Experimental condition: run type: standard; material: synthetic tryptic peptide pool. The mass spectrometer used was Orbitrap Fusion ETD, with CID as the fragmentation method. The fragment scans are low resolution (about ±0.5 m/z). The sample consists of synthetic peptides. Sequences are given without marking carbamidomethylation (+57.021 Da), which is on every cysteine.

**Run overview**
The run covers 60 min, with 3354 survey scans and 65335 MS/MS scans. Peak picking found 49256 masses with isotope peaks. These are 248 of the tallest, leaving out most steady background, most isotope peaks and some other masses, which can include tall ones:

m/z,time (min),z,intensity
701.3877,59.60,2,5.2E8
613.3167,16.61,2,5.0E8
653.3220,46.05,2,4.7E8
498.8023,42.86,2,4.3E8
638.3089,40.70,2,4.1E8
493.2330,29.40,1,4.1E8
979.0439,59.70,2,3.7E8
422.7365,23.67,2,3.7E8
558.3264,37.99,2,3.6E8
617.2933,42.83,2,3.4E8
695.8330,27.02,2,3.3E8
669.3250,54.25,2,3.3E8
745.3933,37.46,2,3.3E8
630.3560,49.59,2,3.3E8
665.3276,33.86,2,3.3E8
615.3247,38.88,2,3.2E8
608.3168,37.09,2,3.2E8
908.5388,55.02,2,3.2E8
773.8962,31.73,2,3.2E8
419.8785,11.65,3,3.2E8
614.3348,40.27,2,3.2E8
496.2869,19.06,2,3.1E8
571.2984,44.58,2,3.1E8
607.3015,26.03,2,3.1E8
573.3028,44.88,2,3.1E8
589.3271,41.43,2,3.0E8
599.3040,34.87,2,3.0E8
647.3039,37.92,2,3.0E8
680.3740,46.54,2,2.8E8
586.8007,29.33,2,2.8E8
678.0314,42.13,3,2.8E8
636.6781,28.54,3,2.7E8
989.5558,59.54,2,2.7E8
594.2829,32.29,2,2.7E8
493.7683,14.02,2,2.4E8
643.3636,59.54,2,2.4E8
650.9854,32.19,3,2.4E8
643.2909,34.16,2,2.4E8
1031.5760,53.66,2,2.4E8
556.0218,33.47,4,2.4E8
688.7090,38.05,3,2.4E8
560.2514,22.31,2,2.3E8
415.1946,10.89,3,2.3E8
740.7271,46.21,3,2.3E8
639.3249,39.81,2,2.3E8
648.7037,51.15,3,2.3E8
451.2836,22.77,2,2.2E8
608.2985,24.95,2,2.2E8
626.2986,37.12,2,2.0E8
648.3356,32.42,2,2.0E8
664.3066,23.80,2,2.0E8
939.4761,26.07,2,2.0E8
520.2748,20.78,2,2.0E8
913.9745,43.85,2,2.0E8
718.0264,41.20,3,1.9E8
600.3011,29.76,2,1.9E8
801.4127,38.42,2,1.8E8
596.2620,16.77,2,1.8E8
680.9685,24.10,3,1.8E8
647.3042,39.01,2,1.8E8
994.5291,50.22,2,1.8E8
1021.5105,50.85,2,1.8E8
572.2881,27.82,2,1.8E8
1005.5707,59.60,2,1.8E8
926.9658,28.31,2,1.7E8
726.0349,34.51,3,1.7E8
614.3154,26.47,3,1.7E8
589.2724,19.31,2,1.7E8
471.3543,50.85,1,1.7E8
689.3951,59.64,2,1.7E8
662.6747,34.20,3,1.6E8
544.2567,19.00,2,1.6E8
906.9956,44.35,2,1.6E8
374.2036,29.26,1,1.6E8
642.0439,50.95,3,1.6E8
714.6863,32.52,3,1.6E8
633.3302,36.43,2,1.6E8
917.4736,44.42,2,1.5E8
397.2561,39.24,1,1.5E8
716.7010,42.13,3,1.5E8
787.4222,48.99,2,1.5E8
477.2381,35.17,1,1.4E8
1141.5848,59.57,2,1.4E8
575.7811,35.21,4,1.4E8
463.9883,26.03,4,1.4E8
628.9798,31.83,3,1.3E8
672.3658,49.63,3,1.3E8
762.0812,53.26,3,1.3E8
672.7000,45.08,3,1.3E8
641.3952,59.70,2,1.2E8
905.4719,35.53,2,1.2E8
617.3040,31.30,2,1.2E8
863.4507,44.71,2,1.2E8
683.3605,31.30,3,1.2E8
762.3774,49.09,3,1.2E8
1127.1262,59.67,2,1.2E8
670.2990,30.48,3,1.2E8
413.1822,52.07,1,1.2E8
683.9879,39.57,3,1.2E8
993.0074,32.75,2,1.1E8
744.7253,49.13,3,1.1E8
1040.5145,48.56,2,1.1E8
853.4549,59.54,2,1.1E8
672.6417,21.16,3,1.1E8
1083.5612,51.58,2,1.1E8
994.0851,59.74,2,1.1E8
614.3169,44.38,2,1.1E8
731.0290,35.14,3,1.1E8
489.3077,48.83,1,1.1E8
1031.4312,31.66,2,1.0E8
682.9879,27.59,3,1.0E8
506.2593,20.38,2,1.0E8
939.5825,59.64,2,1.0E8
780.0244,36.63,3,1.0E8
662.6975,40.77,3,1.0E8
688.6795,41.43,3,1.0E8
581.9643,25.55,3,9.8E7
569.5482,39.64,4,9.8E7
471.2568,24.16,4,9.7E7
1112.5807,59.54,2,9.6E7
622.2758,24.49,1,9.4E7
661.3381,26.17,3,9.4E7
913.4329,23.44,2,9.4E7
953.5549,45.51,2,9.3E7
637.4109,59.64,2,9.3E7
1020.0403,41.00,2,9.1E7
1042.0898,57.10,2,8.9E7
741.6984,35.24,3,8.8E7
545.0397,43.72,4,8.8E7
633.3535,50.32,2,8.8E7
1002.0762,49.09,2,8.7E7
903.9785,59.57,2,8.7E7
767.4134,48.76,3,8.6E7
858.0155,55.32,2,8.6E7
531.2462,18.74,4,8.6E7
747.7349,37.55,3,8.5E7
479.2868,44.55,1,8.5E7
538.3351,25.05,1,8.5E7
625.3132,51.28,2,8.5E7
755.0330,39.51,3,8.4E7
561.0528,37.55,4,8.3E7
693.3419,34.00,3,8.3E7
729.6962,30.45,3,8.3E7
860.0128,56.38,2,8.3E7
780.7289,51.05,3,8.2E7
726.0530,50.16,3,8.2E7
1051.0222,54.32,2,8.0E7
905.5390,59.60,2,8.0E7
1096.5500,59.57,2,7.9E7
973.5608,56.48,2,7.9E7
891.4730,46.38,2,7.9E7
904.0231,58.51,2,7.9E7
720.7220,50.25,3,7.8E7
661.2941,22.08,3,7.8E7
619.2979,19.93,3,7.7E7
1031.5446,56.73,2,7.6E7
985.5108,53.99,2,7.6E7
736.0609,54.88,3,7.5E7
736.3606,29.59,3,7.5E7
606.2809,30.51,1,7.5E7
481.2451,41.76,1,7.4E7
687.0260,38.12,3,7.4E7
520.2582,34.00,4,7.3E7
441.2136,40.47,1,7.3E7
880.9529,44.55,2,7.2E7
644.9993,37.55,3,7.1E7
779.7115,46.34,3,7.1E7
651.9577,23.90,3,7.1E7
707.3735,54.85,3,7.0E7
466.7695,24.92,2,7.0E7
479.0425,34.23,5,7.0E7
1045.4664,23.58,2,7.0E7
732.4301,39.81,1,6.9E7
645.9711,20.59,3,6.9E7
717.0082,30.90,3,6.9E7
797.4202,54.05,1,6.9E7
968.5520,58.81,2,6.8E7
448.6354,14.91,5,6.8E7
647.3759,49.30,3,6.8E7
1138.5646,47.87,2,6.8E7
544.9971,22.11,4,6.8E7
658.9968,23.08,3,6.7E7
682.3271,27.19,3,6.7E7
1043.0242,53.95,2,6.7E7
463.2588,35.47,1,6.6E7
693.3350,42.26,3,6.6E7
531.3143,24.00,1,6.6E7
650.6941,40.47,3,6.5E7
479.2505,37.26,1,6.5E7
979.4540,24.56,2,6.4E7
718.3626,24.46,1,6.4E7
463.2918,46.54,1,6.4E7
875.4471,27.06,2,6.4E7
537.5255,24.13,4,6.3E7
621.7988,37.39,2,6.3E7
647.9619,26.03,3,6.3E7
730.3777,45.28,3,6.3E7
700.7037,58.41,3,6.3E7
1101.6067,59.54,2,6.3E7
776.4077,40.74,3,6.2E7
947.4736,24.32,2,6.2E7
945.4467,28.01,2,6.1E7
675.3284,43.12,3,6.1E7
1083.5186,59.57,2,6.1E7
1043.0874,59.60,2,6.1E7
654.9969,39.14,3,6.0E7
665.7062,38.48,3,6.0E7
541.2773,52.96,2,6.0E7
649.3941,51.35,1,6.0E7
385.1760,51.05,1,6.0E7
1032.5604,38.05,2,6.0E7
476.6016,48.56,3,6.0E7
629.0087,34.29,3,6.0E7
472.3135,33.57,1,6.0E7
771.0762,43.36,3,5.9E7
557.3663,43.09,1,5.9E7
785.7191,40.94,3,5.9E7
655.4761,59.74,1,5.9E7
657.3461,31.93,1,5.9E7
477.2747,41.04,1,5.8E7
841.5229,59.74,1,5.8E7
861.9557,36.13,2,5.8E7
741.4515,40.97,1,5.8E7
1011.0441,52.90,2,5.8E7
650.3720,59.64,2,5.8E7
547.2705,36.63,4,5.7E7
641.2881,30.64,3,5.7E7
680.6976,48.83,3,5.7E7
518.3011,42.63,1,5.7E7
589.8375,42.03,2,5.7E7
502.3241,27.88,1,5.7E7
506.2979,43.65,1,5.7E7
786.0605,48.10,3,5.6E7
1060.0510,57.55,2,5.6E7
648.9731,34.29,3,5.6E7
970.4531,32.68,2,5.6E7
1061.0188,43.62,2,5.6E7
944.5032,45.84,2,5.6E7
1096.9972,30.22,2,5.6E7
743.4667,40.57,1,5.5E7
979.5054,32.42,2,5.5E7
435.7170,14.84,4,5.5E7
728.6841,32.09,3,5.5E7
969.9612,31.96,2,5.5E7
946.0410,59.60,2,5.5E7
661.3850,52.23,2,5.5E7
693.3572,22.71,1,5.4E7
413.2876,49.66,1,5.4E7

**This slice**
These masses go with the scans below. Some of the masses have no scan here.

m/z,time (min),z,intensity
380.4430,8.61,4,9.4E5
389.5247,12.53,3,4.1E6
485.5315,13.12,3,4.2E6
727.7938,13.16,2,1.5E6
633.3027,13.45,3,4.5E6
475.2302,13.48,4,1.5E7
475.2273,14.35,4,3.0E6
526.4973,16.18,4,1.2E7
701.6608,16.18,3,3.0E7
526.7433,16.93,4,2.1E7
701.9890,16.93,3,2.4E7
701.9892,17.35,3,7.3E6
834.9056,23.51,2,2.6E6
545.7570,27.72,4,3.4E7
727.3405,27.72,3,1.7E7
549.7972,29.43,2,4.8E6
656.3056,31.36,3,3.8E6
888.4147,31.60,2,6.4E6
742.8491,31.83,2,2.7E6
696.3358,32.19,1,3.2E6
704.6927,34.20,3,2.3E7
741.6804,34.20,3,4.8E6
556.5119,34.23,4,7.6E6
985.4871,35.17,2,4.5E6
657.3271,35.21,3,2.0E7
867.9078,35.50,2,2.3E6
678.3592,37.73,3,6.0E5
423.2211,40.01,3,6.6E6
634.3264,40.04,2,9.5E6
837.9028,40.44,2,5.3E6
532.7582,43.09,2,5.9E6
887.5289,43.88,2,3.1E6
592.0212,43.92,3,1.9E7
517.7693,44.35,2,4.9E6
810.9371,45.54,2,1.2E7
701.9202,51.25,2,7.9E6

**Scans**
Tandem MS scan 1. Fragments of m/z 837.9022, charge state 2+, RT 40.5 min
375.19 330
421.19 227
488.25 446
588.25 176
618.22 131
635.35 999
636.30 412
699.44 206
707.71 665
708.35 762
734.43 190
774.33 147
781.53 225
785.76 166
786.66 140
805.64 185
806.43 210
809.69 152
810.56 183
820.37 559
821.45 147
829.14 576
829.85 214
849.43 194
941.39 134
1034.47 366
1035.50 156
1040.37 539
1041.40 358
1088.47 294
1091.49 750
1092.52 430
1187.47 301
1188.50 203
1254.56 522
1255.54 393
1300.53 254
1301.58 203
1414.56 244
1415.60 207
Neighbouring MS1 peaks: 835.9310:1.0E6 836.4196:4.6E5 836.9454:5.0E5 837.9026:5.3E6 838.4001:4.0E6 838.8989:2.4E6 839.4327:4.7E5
Leading candidate: LFCYGGQDVFLNNK (confident)
Fragment matches: y3 375.19 | y4 488.25 | y5 635.35 | y6 734.43 | y7 849.43 | y9 1034.47 | y10 1091.49 | y11 1254.56 | y12^2 707.71 | y13^2 781.53 | b3 421.19 | b8 941.39 | b9 1040.37 | b10 1187.47 | b11 1300.53 | y5-NH3 618.22 | y12 or b12 1414.56 | parent-H2O^2 829.14 | parent-NH3^2 829.85 | y5+i 636.30 | y9+i 1035.50 | b9+i 1041.40 | y10+i 1092.52 | b10+i 1188.50 | y11+i 1255.54 | b11+i 1301.58

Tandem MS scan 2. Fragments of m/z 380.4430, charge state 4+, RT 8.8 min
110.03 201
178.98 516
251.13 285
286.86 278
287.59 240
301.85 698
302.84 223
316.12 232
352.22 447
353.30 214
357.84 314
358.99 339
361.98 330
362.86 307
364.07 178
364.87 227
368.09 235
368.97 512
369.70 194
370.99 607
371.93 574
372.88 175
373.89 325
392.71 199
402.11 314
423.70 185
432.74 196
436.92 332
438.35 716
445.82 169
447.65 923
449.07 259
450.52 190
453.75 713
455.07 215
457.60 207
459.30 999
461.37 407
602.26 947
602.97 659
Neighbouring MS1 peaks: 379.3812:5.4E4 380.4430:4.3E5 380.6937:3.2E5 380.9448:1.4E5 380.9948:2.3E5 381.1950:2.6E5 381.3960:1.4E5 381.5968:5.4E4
Leading candidate: HLLTHGGPRPHHC (confident)
Fragment matches: y1 178.98 | y2 316.12 | y7^3 287.59 | y8^2 459.30 | y9^3 352.22 | y11^3 423.70 | y12^3 461.37 | b2 251.13 | b5^2 301.85 | b7^2 358.99 | b12^3 447.65 | y6^2 or b11^3 402.11 | b5 or b11^2 602.26 | H immonium 110.03

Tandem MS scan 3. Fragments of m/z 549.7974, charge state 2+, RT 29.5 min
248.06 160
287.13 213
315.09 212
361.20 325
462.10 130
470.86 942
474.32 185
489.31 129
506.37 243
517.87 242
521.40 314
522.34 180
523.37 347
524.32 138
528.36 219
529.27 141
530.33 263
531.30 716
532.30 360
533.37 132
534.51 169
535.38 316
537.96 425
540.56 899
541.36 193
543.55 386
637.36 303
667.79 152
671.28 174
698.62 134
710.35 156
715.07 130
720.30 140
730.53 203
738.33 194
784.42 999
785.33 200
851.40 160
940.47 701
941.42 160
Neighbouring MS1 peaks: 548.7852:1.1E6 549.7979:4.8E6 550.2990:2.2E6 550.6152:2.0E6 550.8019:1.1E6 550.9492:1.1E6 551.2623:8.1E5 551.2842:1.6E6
Leading candidate: SAGVM[Oxidation]YIITK (confident)
Fragment matches: y2 248.06 | y3 361.20 | y4 474.32 | y5 637.36 | y6 784.42 | y8 940.47 | y8^2 470.86 | y9^2 506.37 | b4 315.09 | b5 462.10 | b7 738.33 | b8 851.40 | b7-H2O 720.30 | a4 287.13 | a7 710.35 | parent-H2O^2 540.56 | y6+i 785.33 | y8+i 941.42

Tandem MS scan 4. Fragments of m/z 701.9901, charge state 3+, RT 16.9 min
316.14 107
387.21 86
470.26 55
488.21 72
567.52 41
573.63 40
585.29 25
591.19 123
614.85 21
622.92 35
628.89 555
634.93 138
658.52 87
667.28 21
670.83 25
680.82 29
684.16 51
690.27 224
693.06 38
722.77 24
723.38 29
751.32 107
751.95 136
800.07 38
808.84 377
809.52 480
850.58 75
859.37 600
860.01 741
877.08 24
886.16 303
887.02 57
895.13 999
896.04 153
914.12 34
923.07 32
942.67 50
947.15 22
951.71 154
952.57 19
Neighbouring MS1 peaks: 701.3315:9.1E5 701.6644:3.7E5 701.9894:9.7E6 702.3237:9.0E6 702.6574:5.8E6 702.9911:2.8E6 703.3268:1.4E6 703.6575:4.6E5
Leading candidate: SDIATN[Deamidated]GESPTECKSHELK (fairly confident)
Fragment matches: y10^2 614.85 | y11^2 658.52 | y12^2 722.77 | y13^2 751.32 | y14^2 808.84 | y15^2 859.37 | y16^2 895.13 | y17^2 951.71 | y17^3 634.93 | b3 316.14 | b4 387.21 | b5 488.21 | b17^2 923.07 | y16-H2O^3 591.19 | b5-H2O 470.26 | b6-H2O 585.29

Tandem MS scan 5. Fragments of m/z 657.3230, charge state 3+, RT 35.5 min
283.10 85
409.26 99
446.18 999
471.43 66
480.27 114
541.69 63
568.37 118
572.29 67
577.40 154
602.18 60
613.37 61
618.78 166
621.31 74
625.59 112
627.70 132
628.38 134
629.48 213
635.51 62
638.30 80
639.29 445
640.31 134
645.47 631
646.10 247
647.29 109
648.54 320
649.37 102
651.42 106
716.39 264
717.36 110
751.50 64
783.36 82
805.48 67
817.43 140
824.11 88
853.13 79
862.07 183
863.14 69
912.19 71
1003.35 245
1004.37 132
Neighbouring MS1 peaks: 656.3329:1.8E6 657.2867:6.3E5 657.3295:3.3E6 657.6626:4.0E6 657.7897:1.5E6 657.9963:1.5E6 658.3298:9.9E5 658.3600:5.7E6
Leading candidate: FGTYEHFEAATGGQLLTK (fairly confident)
Fragment matches: y7 716.39 | y8 817.43 | y8^2 409.26 | y10^2 480.27 | y14^2 751.50 | y17^2 912.19 | b9^2 541.69 | b10^2 577.40 | b11^2 627.70 | b15^2 805.48 | b16^2 862.07 | y10-H2O^2 471.43 | y15-H2O^2 824.11 | b10-H2O^2 568.37 | b16-H2O^2 853.13 | y12^2 or b11-H2O^2 618.78 | parent-H2O^3 651.42 | y7+i 717.36

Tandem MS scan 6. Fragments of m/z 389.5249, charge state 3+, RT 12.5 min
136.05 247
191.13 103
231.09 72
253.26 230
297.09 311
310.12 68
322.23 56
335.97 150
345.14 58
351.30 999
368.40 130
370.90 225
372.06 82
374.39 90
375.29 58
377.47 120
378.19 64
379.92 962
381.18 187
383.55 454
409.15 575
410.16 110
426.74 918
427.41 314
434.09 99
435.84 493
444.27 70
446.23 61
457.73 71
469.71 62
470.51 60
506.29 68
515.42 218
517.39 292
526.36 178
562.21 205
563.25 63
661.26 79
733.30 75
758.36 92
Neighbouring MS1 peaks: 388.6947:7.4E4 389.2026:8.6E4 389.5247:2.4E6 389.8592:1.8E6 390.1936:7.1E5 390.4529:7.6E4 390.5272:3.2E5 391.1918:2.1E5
Leading candidate: HDGVPVKHYD (confident)
Fragment matches: y2 297.09 | y3 434.09 | y4 562.21 | y5 661.26 | y6 758.36 | y6^2 379.92 | y8^2 457.73 | y9^2 515.42 | b3 310.12 | b4 409.15 | b7 733.30 | b8^2 435.84 | b9^2 517.39 | y5-H2O^2 322.23 | y6-H2O^2 370.90 | b8-H2O^2 426.74 | a4 381.18 | parent-H2O^3 383.55 | Y immonium 136.05 | b4+i 410.16 | y4+i 563.25

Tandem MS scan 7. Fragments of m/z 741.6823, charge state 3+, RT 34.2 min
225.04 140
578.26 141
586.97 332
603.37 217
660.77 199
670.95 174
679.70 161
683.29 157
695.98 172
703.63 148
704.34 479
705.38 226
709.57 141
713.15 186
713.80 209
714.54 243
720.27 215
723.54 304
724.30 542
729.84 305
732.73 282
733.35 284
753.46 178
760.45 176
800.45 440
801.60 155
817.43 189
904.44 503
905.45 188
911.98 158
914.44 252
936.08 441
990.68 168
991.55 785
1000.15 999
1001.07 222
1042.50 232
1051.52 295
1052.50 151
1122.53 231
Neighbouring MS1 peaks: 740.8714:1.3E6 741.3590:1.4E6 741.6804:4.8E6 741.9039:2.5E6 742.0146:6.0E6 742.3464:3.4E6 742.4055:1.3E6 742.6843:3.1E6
Leading candidate: SHQCNECGKAFSLTSDLIR (confident)
Fragment matches: y5 603.37 | y6 704.34 | y7 817.43 | y8 904.44 | y9 1051.52 | y10 1122.53 | y16^2 936.08 | y17^2 1000.15 | b2 225.04 | b10^2 586.97 | b12^2 703.63 | b13^2 760.45 | b16^2 911.98 | y7-NH3 800.45 | y6+i 705.38 | y7-NH3+i 801.60 | y8+i 905.45 | y9+i 1052.50

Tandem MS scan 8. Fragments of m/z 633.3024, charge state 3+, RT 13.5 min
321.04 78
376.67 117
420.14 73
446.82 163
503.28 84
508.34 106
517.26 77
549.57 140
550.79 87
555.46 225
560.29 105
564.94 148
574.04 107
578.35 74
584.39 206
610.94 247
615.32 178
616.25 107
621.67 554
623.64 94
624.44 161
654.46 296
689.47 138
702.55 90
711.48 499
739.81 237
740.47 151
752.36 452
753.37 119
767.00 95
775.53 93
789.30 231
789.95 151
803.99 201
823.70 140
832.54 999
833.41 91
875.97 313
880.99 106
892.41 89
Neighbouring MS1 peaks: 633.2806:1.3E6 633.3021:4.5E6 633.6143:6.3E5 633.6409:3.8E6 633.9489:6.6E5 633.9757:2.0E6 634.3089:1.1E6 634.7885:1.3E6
Leading candidate: FSGGQNSTNLPHGHSTTR (confident)
Fragment matches: y8 892.41 | y9^2 503.28 | y10^2 560.29 | y11^2 610.94 | y12^2 654.46 | y13^2 711.48 | y14^2 775.53 | y14^3 517.26 | y15^2 803.99 | y16^2 832.54 | y16^3 555.46 | y17^2 875.97 | y17-H2O^3 578.35 | b15-H2O^2 752.36 | y17^3 or y5-NH3 584.39

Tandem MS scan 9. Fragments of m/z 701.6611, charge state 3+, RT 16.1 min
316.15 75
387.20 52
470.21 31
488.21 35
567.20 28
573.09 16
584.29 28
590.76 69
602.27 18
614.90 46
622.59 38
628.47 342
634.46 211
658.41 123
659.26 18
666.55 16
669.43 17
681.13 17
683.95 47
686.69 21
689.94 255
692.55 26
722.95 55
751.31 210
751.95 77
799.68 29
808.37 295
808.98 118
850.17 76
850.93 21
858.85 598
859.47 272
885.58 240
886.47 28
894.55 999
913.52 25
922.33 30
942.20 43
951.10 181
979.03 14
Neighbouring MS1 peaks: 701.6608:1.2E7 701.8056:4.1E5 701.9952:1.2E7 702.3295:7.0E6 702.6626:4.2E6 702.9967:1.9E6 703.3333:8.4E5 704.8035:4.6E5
Relative to scan 4, the neutral mass is about 0.99 Da lighter. Recurring here: that scan's b4, b5, y10^2, y11^2, y12^2, y13^2, y14^2 and y17^3.
Leading candidate: SDIATNGESPTECKSHELK (confident)
Fragment matches: y10^2 614.90 | y11^2 658.41 | y12^2 722.95 | y13^2 751.31 | y14^2 808.37 | y15^2 858.85 | y16^2 894.55 | y17^2 951.10 | y17^3 634.46 | b3 316.15 | b4 387.20 | b5 488.21 | b6 602.27 | b17^2 922.33 | y16-H2O^2 885.58 | y17-H2O^3 628.47 | b5-H2O 470.21 | b6-H2O 584.29 | b17-H2O^2 913.52

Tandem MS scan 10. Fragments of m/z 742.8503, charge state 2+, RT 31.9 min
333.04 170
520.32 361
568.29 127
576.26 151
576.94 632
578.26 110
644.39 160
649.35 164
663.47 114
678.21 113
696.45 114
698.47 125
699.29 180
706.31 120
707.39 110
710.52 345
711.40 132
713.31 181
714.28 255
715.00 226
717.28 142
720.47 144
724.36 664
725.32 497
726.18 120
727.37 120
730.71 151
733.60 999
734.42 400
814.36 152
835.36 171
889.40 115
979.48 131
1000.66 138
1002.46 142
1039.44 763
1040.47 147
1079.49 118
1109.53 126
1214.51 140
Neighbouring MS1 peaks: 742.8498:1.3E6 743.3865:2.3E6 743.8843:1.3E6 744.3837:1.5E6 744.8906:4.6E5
Leading candidate: GCDLPQTHSLSNR (confident)
Fragment matches: y5 576.26 | y6 713.31 | y7 814.36 | y9 1039.44 | y9^2 520.32 | y10^2 576.94 | y12^2 714.28 | b3 333.04 | b10 1109.53 | parent-H2O^2 733.60 | y9+i 1040.47

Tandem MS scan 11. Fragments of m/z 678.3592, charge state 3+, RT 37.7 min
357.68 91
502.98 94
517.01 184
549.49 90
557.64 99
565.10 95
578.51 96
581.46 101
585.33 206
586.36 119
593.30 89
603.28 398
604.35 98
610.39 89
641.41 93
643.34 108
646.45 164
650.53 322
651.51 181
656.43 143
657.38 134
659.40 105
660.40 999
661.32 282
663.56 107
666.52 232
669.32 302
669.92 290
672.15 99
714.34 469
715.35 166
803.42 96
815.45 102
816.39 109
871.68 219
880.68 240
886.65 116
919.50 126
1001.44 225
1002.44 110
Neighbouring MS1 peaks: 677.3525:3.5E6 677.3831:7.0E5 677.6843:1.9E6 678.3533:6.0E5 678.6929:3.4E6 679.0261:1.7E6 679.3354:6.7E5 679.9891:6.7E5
Leading candidate: LCPHLGQILGETPQNLSR (fairly confident)
Fragment matches: y6 714.34 | y6^2 357.68 | y7 815.45 | y9 1001.44 | y10^2 557.64 | y16^2 880.68 | b8 919.50 | b9^2 517.01 | b12^2 660.40 | b16^2 886.65 | y12-H2O^2 669.32 | b5-H2O 603.28 | a5 593.30 | b5-H2O+i 604.35 | y6+i 715.35 | y9+i 1002.44

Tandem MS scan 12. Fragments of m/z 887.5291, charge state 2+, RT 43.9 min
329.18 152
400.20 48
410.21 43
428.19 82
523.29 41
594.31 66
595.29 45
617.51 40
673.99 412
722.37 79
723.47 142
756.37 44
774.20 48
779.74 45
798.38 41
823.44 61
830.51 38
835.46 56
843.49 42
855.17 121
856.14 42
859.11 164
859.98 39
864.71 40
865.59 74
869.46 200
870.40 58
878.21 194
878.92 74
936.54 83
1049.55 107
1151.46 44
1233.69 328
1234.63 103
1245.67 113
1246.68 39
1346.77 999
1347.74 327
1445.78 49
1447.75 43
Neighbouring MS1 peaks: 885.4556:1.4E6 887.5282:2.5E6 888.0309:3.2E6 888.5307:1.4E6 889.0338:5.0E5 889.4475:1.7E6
Leading candidate: VTINPSIITLKYGNLK (fairly confident)
Fragment matches: y6 722.37 | y7 835.46 | y8 936.54 | y9 1049.55 | y12 1346.77 | y12^2 673.99 | b4 428.19 | b4-H2O 410.21 | a4 400.20 | parent-H2O^2 878.21 | y12+i 1347.74

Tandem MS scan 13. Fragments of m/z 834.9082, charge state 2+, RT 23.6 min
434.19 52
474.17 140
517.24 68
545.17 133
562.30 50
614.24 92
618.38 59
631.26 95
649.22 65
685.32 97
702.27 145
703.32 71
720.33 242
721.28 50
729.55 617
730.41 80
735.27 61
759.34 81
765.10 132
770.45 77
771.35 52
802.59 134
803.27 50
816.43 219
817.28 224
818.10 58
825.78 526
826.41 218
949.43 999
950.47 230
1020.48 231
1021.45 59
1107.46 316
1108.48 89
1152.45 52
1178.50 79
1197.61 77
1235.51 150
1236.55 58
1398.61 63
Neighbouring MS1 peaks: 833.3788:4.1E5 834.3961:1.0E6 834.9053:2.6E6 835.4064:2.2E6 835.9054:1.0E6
Leading candidate: QAAYGASAPSM[Oxidation]TSAALR (confident)
Fragment matches: y5 517.24 | y9 949.43 | y10 1020.48 | y11 1107.46 | y12 1178.50 | y13 1235.51 | y14 1398.61 | y15^2 735.27 | b4 434.19 | b6 562.30 | b7 649.22 | b8 720.33 | b9 817.28 | b12 1152.45 | b5-NH3 474.17 | b6-NH3 545.17 | b7-H2O 631.26 | b8-H2O 702.27 | parent-H2O^2 825.78 | b8+i 721.28 | b9+i 818.10 | y9+i 950.47 | y10+i 1021.45 | y11+i 1108.48 | y13+i 1236.55

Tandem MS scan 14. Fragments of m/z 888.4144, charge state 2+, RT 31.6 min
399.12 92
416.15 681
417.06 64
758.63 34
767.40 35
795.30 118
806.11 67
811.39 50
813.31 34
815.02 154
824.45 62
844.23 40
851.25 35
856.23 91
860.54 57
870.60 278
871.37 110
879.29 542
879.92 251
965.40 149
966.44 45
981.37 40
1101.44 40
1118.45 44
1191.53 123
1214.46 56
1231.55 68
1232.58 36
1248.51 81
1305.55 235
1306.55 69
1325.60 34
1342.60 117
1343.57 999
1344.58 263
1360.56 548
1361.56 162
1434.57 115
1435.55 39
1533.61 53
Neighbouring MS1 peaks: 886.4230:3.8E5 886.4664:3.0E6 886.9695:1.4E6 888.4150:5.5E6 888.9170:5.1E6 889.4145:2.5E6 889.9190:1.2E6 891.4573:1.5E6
Leading candidate: QNVEGGPEGLHLEPGNE (confident)
Fragment matches: y4 416.15 | y7 795.30 | y9 965.40 | y11 1191.53 | y12 1248.51 | y13 1305.55 | y14 1434.57 | y15 1533.61 | y15^2 767.40 | y16^2 824.45 | b8 811.39 | b10 981.37 | b11 1118.45 | b13 1360.56 | b16^2 815.02 | y4-NH3 399.12 | b9-NH3 851.25 | b11-NH3 1101.44 | b12-NH3 1214.46 | b13-H2O 1342.60 | b13-NH3 1343.57 | parent-H2O^2 879.29 | y4+i 417.06 | y9+i 966.44 | y13+i 1306.55 | b13-NH3+i 1344.58 | b13+i 1361.56 | y14+i 1435.55

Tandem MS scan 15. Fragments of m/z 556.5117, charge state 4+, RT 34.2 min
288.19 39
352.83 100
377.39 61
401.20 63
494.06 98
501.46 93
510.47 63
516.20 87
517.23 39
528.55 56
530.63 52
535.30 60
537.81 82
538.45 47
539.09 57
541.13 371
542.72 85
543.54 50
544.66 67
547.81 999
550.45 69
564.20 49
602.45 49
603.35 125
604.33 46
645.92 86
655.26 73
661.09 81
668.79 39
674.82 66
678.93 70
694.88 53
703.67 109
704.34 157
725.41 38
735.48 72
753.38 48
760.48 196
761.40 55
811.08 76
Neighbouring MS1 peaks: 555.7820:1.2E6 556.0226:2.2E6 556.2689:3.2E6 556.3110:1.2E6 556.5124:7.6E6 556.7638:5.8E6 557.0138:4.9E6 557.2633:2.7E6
Same neutral mass as scan 7, in a different charge state and at about the same time. The peaks in common include scan 7's b12^2, b13^2, y5 and y6.
Leading candidate: SHQCNECGKAFSLTSDLIR (fairly confident)
Fragment matches: y2 288.19 | y3 401.20 | y4 516.20 | y5 603.35 | y6 704.34 | y6^2 352.83 | b12^2 703.67 | b13^2 760.48 | b14^3 541.13 | y5+i 604.33

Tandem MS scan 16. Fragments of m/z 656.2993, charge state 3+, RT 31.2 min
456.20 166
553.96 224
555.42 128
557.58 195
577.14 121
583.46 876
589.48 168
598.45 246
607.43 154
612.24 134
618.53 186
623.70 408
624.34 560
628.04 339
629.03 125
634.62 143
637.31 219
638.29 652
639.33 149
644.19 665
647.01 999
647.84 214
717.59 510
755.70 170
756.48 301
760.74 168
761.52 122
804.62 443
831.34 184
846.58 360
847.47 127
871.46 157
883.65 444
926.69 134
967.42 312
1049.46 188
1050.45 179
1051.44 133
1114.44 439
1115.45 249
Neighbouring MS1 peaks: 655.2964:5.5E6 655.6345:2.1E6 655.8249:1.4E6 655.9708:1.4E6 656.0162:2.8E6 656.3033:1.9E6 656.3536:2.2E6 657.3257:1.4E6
Leading candidate: unassigned

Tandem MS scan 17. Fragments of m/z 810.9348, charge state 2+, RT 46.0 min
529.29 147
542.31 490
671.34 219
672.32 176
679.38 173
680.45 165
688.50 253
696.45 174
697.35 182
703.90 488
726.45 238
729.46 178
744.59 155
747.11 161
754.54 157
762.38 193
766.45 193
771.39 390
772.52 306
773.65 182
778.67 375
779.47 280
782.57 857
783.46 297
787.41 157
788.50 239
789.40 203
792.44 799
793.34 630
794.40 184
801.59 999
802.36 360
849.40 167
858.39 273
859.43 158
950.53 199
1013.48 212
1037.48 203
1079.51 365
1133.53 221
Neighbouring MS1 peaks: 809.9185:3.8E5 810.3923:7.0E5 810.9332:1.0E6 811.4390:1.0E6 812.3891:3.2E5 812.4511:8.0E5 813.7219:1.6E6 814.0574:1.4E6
Leading candidate: QGRELSRVSQHQVP (fairly confident)
Fragment matches: y8 950.53 | y9 1037.48 | y13^2 747.11 | b6 671.34 | b9 1013.48 | b12^2 703.90 | y10-NH3 1133.53 | parent-H2O^2 801.59

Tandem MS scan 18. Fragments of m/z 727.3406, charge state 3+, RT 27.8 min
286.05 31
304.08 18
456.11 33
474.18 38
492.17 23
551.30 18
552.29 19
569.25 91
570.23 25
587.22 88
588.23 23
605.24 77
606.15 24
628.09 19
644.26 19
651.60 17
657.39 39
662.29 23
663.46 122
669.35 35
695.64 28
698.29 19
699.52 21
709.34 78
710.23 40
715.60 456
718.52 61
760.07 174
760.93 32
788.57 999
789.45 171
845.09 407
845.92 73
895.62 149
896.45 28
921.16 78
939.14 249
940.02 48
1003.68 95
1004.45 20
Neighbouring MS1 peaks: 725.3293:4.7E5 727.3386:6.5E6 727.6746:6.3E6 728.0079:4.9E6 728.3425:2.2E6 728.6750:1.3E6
Leading candidate: SSESTLGPQALELEHCHER (fairly confident)
Fragment matches: y12^2 760.07 | y13^2 788.57 | y14^2 845.09 | y15^2 895.62 | b5 492.17 | b6 605.24 | b7 662.29 | b13^2 657.39 | b5-H2O 474.18 | b6-H2O 587.22 | y17-H2O^3 or b18-H2O^3 663.46 | y16^2 or b17^2 939.14 | y17^2 or b18^2 1003.68 | b6-H2O+i 588.23 | b6+i 606.15

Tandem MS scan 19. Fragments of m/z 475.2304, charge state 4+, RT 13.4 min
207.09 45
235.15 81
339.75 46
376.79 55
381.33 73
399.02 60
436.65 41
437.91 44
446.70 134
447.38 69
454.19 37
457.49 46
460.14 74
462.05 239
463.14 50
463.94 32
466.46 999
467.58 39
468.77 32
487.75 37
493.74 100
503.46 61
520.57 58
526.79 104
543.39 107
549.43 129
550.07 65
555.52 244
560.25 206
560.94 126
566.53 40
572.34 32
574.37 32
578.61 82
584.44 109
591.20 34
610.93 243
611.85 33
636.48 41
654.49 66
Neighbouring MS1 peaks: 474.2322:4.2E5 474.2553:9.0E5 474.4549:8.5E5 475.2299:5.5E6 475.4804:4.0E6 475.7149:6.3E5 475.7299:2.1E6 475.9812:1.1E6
Same neutral mass as scan 8, in a different charge state and at about the same time. Recurring here: that scan's y10^2, y11^2, y12^2 and y16^3.
Leading candidate: FSGGQNSTNLPHGHSTTR (confident)
Fragment matches: y8^2 446.70 | y10^2 560.25 | y11^2 610.93 | y12^2 654.49 | y16^3 555.52 | b2 235.15 | b6 591.20 | b5-NH3 460.14 | b11-H2O^2 543.39 | a2 207.09 | y17^3 or y5-NH3 584.44

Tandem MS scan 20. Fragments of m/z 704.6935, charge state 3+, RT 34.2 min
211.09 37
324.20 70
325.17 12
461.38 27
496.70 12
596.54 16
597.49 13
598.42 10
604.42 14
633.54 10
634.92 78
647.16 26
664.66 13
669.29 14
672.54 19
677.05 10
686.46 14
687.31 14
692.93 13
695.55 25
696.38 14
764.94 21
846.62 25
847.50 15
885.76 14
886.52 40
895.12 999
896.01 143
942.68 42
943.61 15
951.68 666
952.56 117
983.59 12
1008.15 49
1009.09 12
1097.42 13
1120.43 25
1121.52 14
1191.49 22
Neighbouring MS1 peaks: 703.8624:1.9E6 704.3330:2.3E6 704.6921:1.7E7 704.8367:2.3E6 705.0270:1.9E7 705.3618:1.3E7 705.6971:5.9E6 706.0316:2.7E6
Leading candidate: PILPYSLHAGSENESEQLK (confident)
Fragment matches: y10 1120.43 | y11 1191.49 | y14^2 764.94 | y15^2 846.62 | y16^2 895.12 | y17^2 951.68 | y17^3 634.92 | y18^2 1008.15 | b2 211.09 | b3 324.20 | b8^2 461.38 | y10+i 1121.52

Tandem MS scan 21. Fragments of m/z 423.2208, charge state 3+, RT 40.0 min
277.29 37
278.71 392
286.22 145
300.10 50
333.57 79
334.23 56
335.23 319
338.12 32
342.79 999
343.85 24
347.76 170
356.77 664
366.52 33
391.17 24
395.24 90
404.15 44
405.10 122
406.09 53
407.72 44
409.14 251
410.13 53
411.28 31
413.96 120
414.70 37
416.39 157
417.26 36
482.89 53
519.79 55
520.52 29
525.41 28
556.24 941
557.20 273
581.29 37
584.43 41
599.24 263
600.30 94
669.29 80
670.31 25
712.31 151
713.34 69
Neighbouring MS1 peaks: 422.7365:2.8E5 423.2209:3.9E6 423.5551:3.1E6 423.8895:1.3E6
Leading candidate: GFHGSIIFFDK (fairly confident)
Fragment matches: y3 409.14 | y4 556.24 | y4^2 278.71 | y5 669.29 | y5^2 335.23 | b6 599.24 | b6^2 300.10 | b7 712.31 | b7^2 356.77 | y3-H2O 391.17 | b7-H2O^2 347.76 | y3+i 410.13 | y4+i 557.20 | b6+i 600.30 | y5+i 670.31 | b7+i 713.34

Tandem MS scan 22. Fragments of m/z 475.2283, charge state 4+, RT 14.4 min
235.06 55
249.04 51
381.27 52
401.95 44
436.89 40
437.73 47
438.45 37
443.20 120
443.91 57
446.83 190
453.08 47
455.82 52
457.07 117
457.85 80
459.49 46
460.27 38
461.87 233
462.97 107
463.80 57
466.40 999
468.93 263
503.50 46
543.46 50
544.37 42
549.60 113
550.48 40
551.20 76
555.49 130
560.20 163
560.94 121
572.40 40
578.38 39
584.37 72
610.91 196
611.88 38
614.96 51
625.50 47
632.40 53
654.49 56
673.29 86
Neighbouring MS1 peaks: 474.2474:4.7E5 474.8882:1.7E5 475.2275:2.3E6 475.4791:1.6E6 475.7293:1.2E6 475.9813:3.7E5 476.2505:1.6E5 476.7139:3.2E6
The same neutral mass as scan 8, in a different charge state. Shared peaks include scan 8's y10^2, y11^2, y12^2 and y16^3.
Leading candidate: FSGGQNSTNLPHGHSTTR (fairly confident)
Fragment matches: y8^2 446.83 | y10^2 560.20 | y11^2 610.91 | y12^2 654.49 | y16^3 555.49 | b2 235.06

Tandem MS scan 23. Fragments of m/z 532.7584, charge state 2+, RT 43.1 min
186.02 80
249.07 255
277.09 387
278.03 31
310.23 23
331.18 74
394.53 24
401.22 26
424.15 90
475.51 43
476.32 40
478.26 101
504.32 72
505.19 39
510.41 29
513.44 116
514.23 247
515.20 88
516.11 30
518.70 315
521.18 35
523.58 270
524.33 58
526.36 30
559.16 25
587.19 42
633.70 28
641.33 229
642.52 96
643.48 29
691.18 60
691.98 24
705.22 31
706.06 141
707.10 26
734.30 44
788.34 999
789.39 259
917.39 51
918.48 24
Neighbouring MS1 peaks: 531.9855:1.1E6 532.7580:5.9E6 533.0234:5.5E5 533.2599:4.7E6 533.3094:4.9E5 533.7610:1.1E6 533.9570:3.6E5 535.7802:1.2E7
Leading candidate: FEFYFPSK (confident)
Fragment matches: y3 331.18 | y4 478.26 | y5 641.33 | y6 788.34 | y7 917.39 | b2 277.09 | b3 424.15 | b4 587.19 | b5 734.30 | a2 249.07 | parent-H2O^2 523.58 | y5+i 642.52 | y6+i 789.39

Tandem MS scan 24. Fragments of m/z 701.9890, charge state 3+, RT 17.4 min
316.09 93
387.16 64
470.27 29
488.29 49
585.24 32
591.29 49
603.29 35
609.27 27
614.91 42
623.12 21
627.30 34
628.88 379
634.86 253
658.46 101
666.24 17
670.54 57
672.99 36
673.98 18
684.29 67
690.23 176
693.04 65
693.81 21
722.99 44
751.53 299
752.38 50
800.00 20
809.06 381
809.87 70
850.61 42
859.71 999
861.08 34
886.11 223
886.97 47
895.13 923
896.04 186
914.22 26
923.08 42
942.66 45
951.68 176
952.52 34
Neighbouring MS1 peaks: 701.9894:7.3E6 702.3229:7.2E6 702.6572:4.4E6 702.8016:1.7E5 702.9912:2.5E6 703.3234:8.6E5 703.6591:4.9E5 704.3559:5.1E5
Same precursor as scan 4. Recurring here: scan 4's y11^2, y12^2, y13^2, y14^2, y15^2, y16^2, y17^2 and y17^3.
Leading candidate: SDIATN[Deamidated]GESPTECKSHELK (confident)
Fragment matches: y10^2 614.91 | y11^2 658.46 | y12^2 722.99 | y13^2 751.53 | y14^2 809.06 | y15^2 859.71 | y16^2 895.13 | y17^2 951.68 | y17^3 634.86 | b3 316.09 | b4 387.16 | b5 488.29 | b6 603.29 | b17^2 923.08 | y16-H2O^2 886.11 | y17-H2O^3 628.88 | b5-H2O 470.27 | b6-H2O 585.24

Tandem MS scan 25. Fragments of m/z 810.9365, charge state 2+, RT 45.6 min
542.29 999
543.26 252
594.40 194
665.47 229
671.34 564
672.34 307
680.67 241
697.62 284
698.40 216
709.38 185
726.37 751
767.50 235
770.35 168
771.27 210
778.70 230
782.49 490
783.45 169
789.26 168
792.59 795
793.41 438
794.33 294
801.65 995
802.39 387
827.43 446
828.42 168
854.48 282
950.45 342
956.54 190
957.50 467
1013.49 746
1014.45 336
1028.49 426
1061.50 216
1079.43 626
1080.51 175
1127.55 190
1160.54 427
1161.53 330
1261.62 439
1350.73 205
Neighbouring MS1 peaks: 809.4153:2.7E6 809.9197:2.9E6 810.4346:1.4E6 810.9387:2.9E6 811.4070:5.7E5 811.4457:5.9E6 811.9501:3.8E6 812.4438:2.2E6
Leading candidate: FLVTFGEGVEPANLK (confident)
Fragment matches: y5 542.29 | y6 671.34 | y7 770.35 | y8 827.43 | y9 956.54 | y10 1013.49 | y11 1160.54 | y12 1261.62 | b6 665.47 | b9 950.45 | b10 1079.43 | b10-H2O 1061.50 | parent-H2O^2 801.65 | y5+i 543.26 | y6+i 672.34 | y8+i 828.42 | y10+i 1014.45 | b10+i 1080.51 | y11+i 1161.53

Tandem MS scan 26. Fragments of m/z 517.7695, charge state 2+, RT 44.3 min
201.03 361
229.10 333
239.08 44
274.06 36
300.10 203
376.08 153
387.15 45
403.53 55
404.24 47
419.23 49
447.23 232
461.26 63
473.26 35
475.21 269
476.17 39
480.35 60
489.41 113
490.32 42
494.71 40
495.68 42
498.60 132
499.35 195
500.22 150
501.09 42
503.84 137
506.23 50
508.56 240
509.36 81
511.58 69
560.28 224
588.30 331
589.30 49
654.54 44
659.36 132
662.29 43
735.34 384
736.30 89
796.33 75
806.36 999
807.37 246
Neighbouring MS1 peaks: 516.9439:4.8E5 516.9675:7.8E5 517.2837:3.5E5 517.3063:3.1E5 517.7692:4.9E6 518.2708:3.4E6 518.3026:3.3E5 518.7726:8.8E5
Leading candidate: DIAFIVHGY (confident)
Fragment matches: y2 239.08 | y3 376.08 | y4 475.21 | y5 588.30 | y6 735.34 | y7 806.36 | b2 229.10 | b3 300.10 | b4 447.23 | b5 560.28 | b6 659.36 | b7 796.33 | a2 201.03 | a4 419.23 | parent-H2O^2 508.56 | y4+i 476.17 | y5+i 589.30 | y6+i 736.30 | y7+i 807.37

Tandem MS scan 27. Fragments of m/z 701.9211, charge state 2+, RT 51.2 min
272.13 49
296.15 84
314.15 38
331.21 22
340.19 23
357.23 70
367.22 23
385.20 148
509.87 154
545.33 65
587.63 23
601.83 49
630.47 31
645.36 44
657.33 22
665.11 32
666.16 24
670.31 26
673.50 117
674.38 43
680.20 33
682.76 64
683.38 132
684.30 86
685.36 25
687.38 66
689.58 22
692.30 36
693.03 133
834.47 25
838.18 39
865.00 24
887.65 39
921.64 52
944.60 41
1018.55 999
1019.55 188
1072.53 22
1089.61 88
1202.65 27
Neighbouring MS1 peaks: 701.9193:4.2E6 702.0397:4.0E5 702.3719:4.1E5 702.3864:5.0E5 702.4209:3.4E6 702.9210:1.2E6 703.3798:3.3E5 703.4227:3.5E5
Leading candidate: LSLAPSFGSLVALK (confident)
Fragment matches: y3 331.21 | y6 630.47 | y7 687.38 | y8 834.47 | y9 921.64 | y10 1018.55 | y10^2 509.87 | y11 1089.61 | y11^2 545.33 | y12 1202.65 | y12^2 601.83 | y13^2 645.36 | b4 385.20 | y7-NH3 670.31 | b3-H2O 296.15 | b4-H2O 367.22 | a4 357.23 | parent-H2O^2 693.03 | y10+i 1019.55

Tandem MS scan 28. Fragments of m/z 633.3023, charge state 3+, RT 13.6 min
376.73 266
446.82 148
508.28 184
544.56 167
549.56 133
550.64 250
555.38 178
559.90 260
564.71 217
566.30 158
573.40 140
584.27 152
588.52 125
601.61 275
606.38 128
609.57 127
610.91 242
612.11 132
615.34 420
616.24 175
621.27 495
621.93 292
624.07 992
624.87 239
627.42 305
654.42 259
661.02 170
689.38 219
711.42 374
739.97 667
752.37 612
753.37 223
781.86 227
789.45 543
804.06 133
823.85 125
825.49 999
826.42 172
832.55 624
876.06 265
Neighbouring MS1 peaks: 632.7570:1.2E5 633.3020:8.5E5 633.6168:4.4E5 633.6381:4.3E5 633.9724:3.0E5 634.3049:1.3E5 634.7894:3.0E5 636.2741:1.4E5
Same precursor as scan 8 and at about the same time. The peaks in common include that scan's y11^2, y12^2, y13^2, y15^2, y16^2 and y17^2.
Leading candidate: FSGGQNSTNLPHGHSTTR (confident)
Fragment matches: y11^2 610.91 | y12^2 654.42 | y13^2 711.42 | y15^2 804.06 | y16^2 832.55 | y17^2 876.06 | b12^2 621.27 | b15-H2O^2 752.37 | y5-NH3 or y17^3 584.27 | parent-H2O^3 627.42

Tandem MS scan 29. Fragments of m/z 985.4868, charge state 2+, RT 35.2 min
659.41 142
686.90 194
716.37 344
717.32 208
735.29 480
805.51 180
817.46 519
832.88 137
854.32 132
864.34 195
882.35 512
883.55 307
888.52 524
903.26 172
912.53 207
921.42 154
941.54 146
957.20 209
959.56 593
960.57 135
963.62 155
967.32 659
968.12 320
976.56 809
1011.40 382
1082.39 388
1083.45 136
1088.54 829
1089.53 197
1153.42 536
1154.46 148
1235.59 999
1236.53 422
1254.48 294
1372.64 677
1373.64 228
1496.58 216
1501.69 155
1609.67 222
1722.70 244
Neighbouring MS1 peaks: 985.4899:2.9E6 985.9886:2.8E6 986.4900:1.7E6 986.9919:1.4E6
Same neutral mass as scan 5, in a different charge state and at about the same time. Recurring here: scan 5's b15^2, y7 and y8.
Leading candidate: FGTYEHFEAATGGQLLTK (confident)
Fragment matches: y6 659.41 | y7 716.37 | y8 817.46 | y9 888.52 | y10 959.56 | y11 1088.54 | y12 1235.59 | y13 1372.64 | y13^2 686.90 | y14 1501.69 | y15^2 832.88 | b6 735.29 | b7 882.35 | b8 1011.40 | b9 1082.39 | b10 1153.42 | b11 1254.48 | b14 1496.58 | b15 1609.67 | b15^2 805.51 | b16 1722.70 | y10-H2O 941.54 | b7-H2O 864.34 | a7 854.32 | parent-H2O^2 976.56 | y10+i 960.57 | b9+i 1083.45 | y11+i 1089.53 | b10+i 1154.46 | y12+i 1236.53 | y13+i 1373.64

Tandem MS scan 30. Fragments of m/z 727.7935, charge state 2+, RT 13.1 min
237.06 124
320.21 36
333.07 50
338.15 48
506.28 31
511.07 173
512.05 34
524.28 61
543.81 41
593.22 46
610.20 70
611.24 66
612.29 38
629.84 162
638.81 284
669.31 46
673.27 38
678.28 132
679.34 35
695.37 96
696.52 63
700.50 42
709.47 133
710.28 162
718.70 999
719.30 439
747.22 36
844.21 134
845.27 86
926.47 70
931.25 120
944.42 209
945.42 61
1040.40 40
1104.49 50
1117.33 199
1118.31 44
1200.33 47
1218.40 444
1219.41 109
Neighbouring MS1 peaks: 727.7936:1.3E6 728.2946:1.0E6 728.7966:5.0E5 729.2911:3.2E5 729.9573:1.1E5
Leading candidate: VHTGESPHVCGDC (confident)
Fragment matches: y4 511.07 | y5 610.20 | y6 747.22 | y7 844.21 | y8 931.25 | y10 1117.33 | y11 1218.40 | y12^2 678.28 | b2 237.06 | b3 338.15 | b5 524.28 | b6 611.24 | b9 944.42 | b10 1104.49 | b12^2 638.81 | y3-H2O 333.07 | y11-H2O 1200.33 | y12-H2O^2 669.31 | b3-H2O 320.21 | b5-H2O 506.28 | b6-H2O 593.22 | b9-H2O 926.47 | b12-H2O^2 629.84 | parent-H2O^2 718.70 | y4+i 512.05 | b9+i 945.42 | y10+i 1118.31 | y11+i 1219.41

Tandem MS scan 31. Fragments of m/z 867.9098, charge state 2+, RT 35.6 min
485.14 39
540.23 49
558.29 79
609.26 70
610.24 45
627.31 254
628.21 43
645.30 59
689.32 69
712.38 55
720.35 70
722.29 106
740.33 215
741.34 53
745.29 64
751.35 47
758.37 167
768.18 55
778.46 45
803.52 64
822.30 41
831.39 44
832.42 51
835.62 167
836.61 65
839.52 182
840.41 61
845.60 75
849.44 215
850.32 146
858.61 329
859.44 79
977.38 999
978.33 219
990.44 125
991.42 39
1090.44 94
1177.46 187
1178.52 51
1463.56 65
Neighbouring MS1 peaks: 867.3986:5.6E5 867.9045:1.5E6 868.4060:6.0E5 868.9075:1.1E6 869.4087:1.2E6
Leading candidate: SIEDISLPECTAM[Oxidation]PR (fairly confident)
Fragment matches: y6 751.35 | y8 977.38 | y9 1090.44 | y10 1177.46 | b5 558.29 | b6 645.30 | b7 758.37 | b13 1463.56 | b5-H2O 540.23 | b6-H2O 627.31 | b7-H2O 740.33 | parent-H2O^2 858.61 | y8+i 978.33 | y10+i 1178.52

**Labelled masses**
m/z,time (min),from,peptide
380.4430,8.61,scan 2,HLLTHGGPRPHHC
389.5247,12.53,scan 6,HDGVPVKHYD
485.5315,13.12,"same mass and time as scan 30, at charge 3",VHTGESPHVCGDC
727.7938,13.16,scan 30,VHTGESPHVCGDC
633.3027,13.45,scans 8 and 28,FSGGQNSTNLPHGHSTTR
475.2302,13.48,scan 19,FSGGQNSTNLPHGHSTTR
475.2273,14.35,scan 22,FSGGQNSTNLPHGHSTTR
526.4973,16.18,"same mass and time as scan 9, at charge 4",SDIATNGESPTECKSHELK
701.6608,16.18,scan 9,SDIATNGESPTECKSHELK
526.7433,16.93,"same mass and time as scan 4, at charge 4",SDIATN[Deamidated]GESPTECKSHELK
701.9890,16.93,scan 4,SDIATN[Deamidated]GESPTECKSHELK
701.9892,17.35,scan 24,SDIATN[Deamidated]GESPTECKSHELK
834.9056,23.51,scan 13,QAAYGASAPSM[Oxidation]TSAALR
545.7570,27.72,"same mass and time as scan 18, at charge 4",SSESTLGPQALELEHCHER
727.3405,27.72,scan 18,SSESTLGPQALELEHCHER
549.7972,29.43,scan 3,SAGVM[Oxidation]YIITK
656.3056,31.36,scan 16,unknown
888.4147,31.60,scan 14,QNVEGGPEGLHLEPGNE
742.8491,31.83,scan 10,GCDLPQTHSLSNR
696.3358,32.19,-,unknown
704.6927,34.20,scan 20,PILPYSLHAGSENESEQLK
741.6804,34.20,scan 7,SHQCNECGKAFSLTSDLIR
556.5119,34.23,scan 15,SHQCNECGKAFSLTSDLIR
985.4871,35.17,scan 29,FGTYEHFEAATGGQLLTK
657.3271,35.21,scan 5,FGTYEHFEAATGGQLLTK
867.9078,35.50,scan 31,SIEDISLPECTAM[Oxidation]PR
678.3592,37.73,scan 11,LCPHLGQILGETPQNLSR
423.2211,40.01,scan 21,GFHGSIIFFDK
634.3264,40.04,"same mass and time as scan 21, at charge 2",GFHGSIIFFDK
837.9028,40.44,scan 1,LFCYGGQDVFLNNK
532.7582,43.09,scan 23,FEFYFPSK
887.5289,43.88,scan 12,VTINPSIITLKYGNLK
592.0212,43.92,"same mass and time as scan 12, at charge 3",VTINPSIITLKYGNLK
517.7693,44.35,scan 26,DIAFIVHGY
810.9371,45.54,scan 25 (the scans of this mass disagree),FLVTFGEGVEPANLK
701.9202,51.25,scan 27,LSLAPSFGSLVALK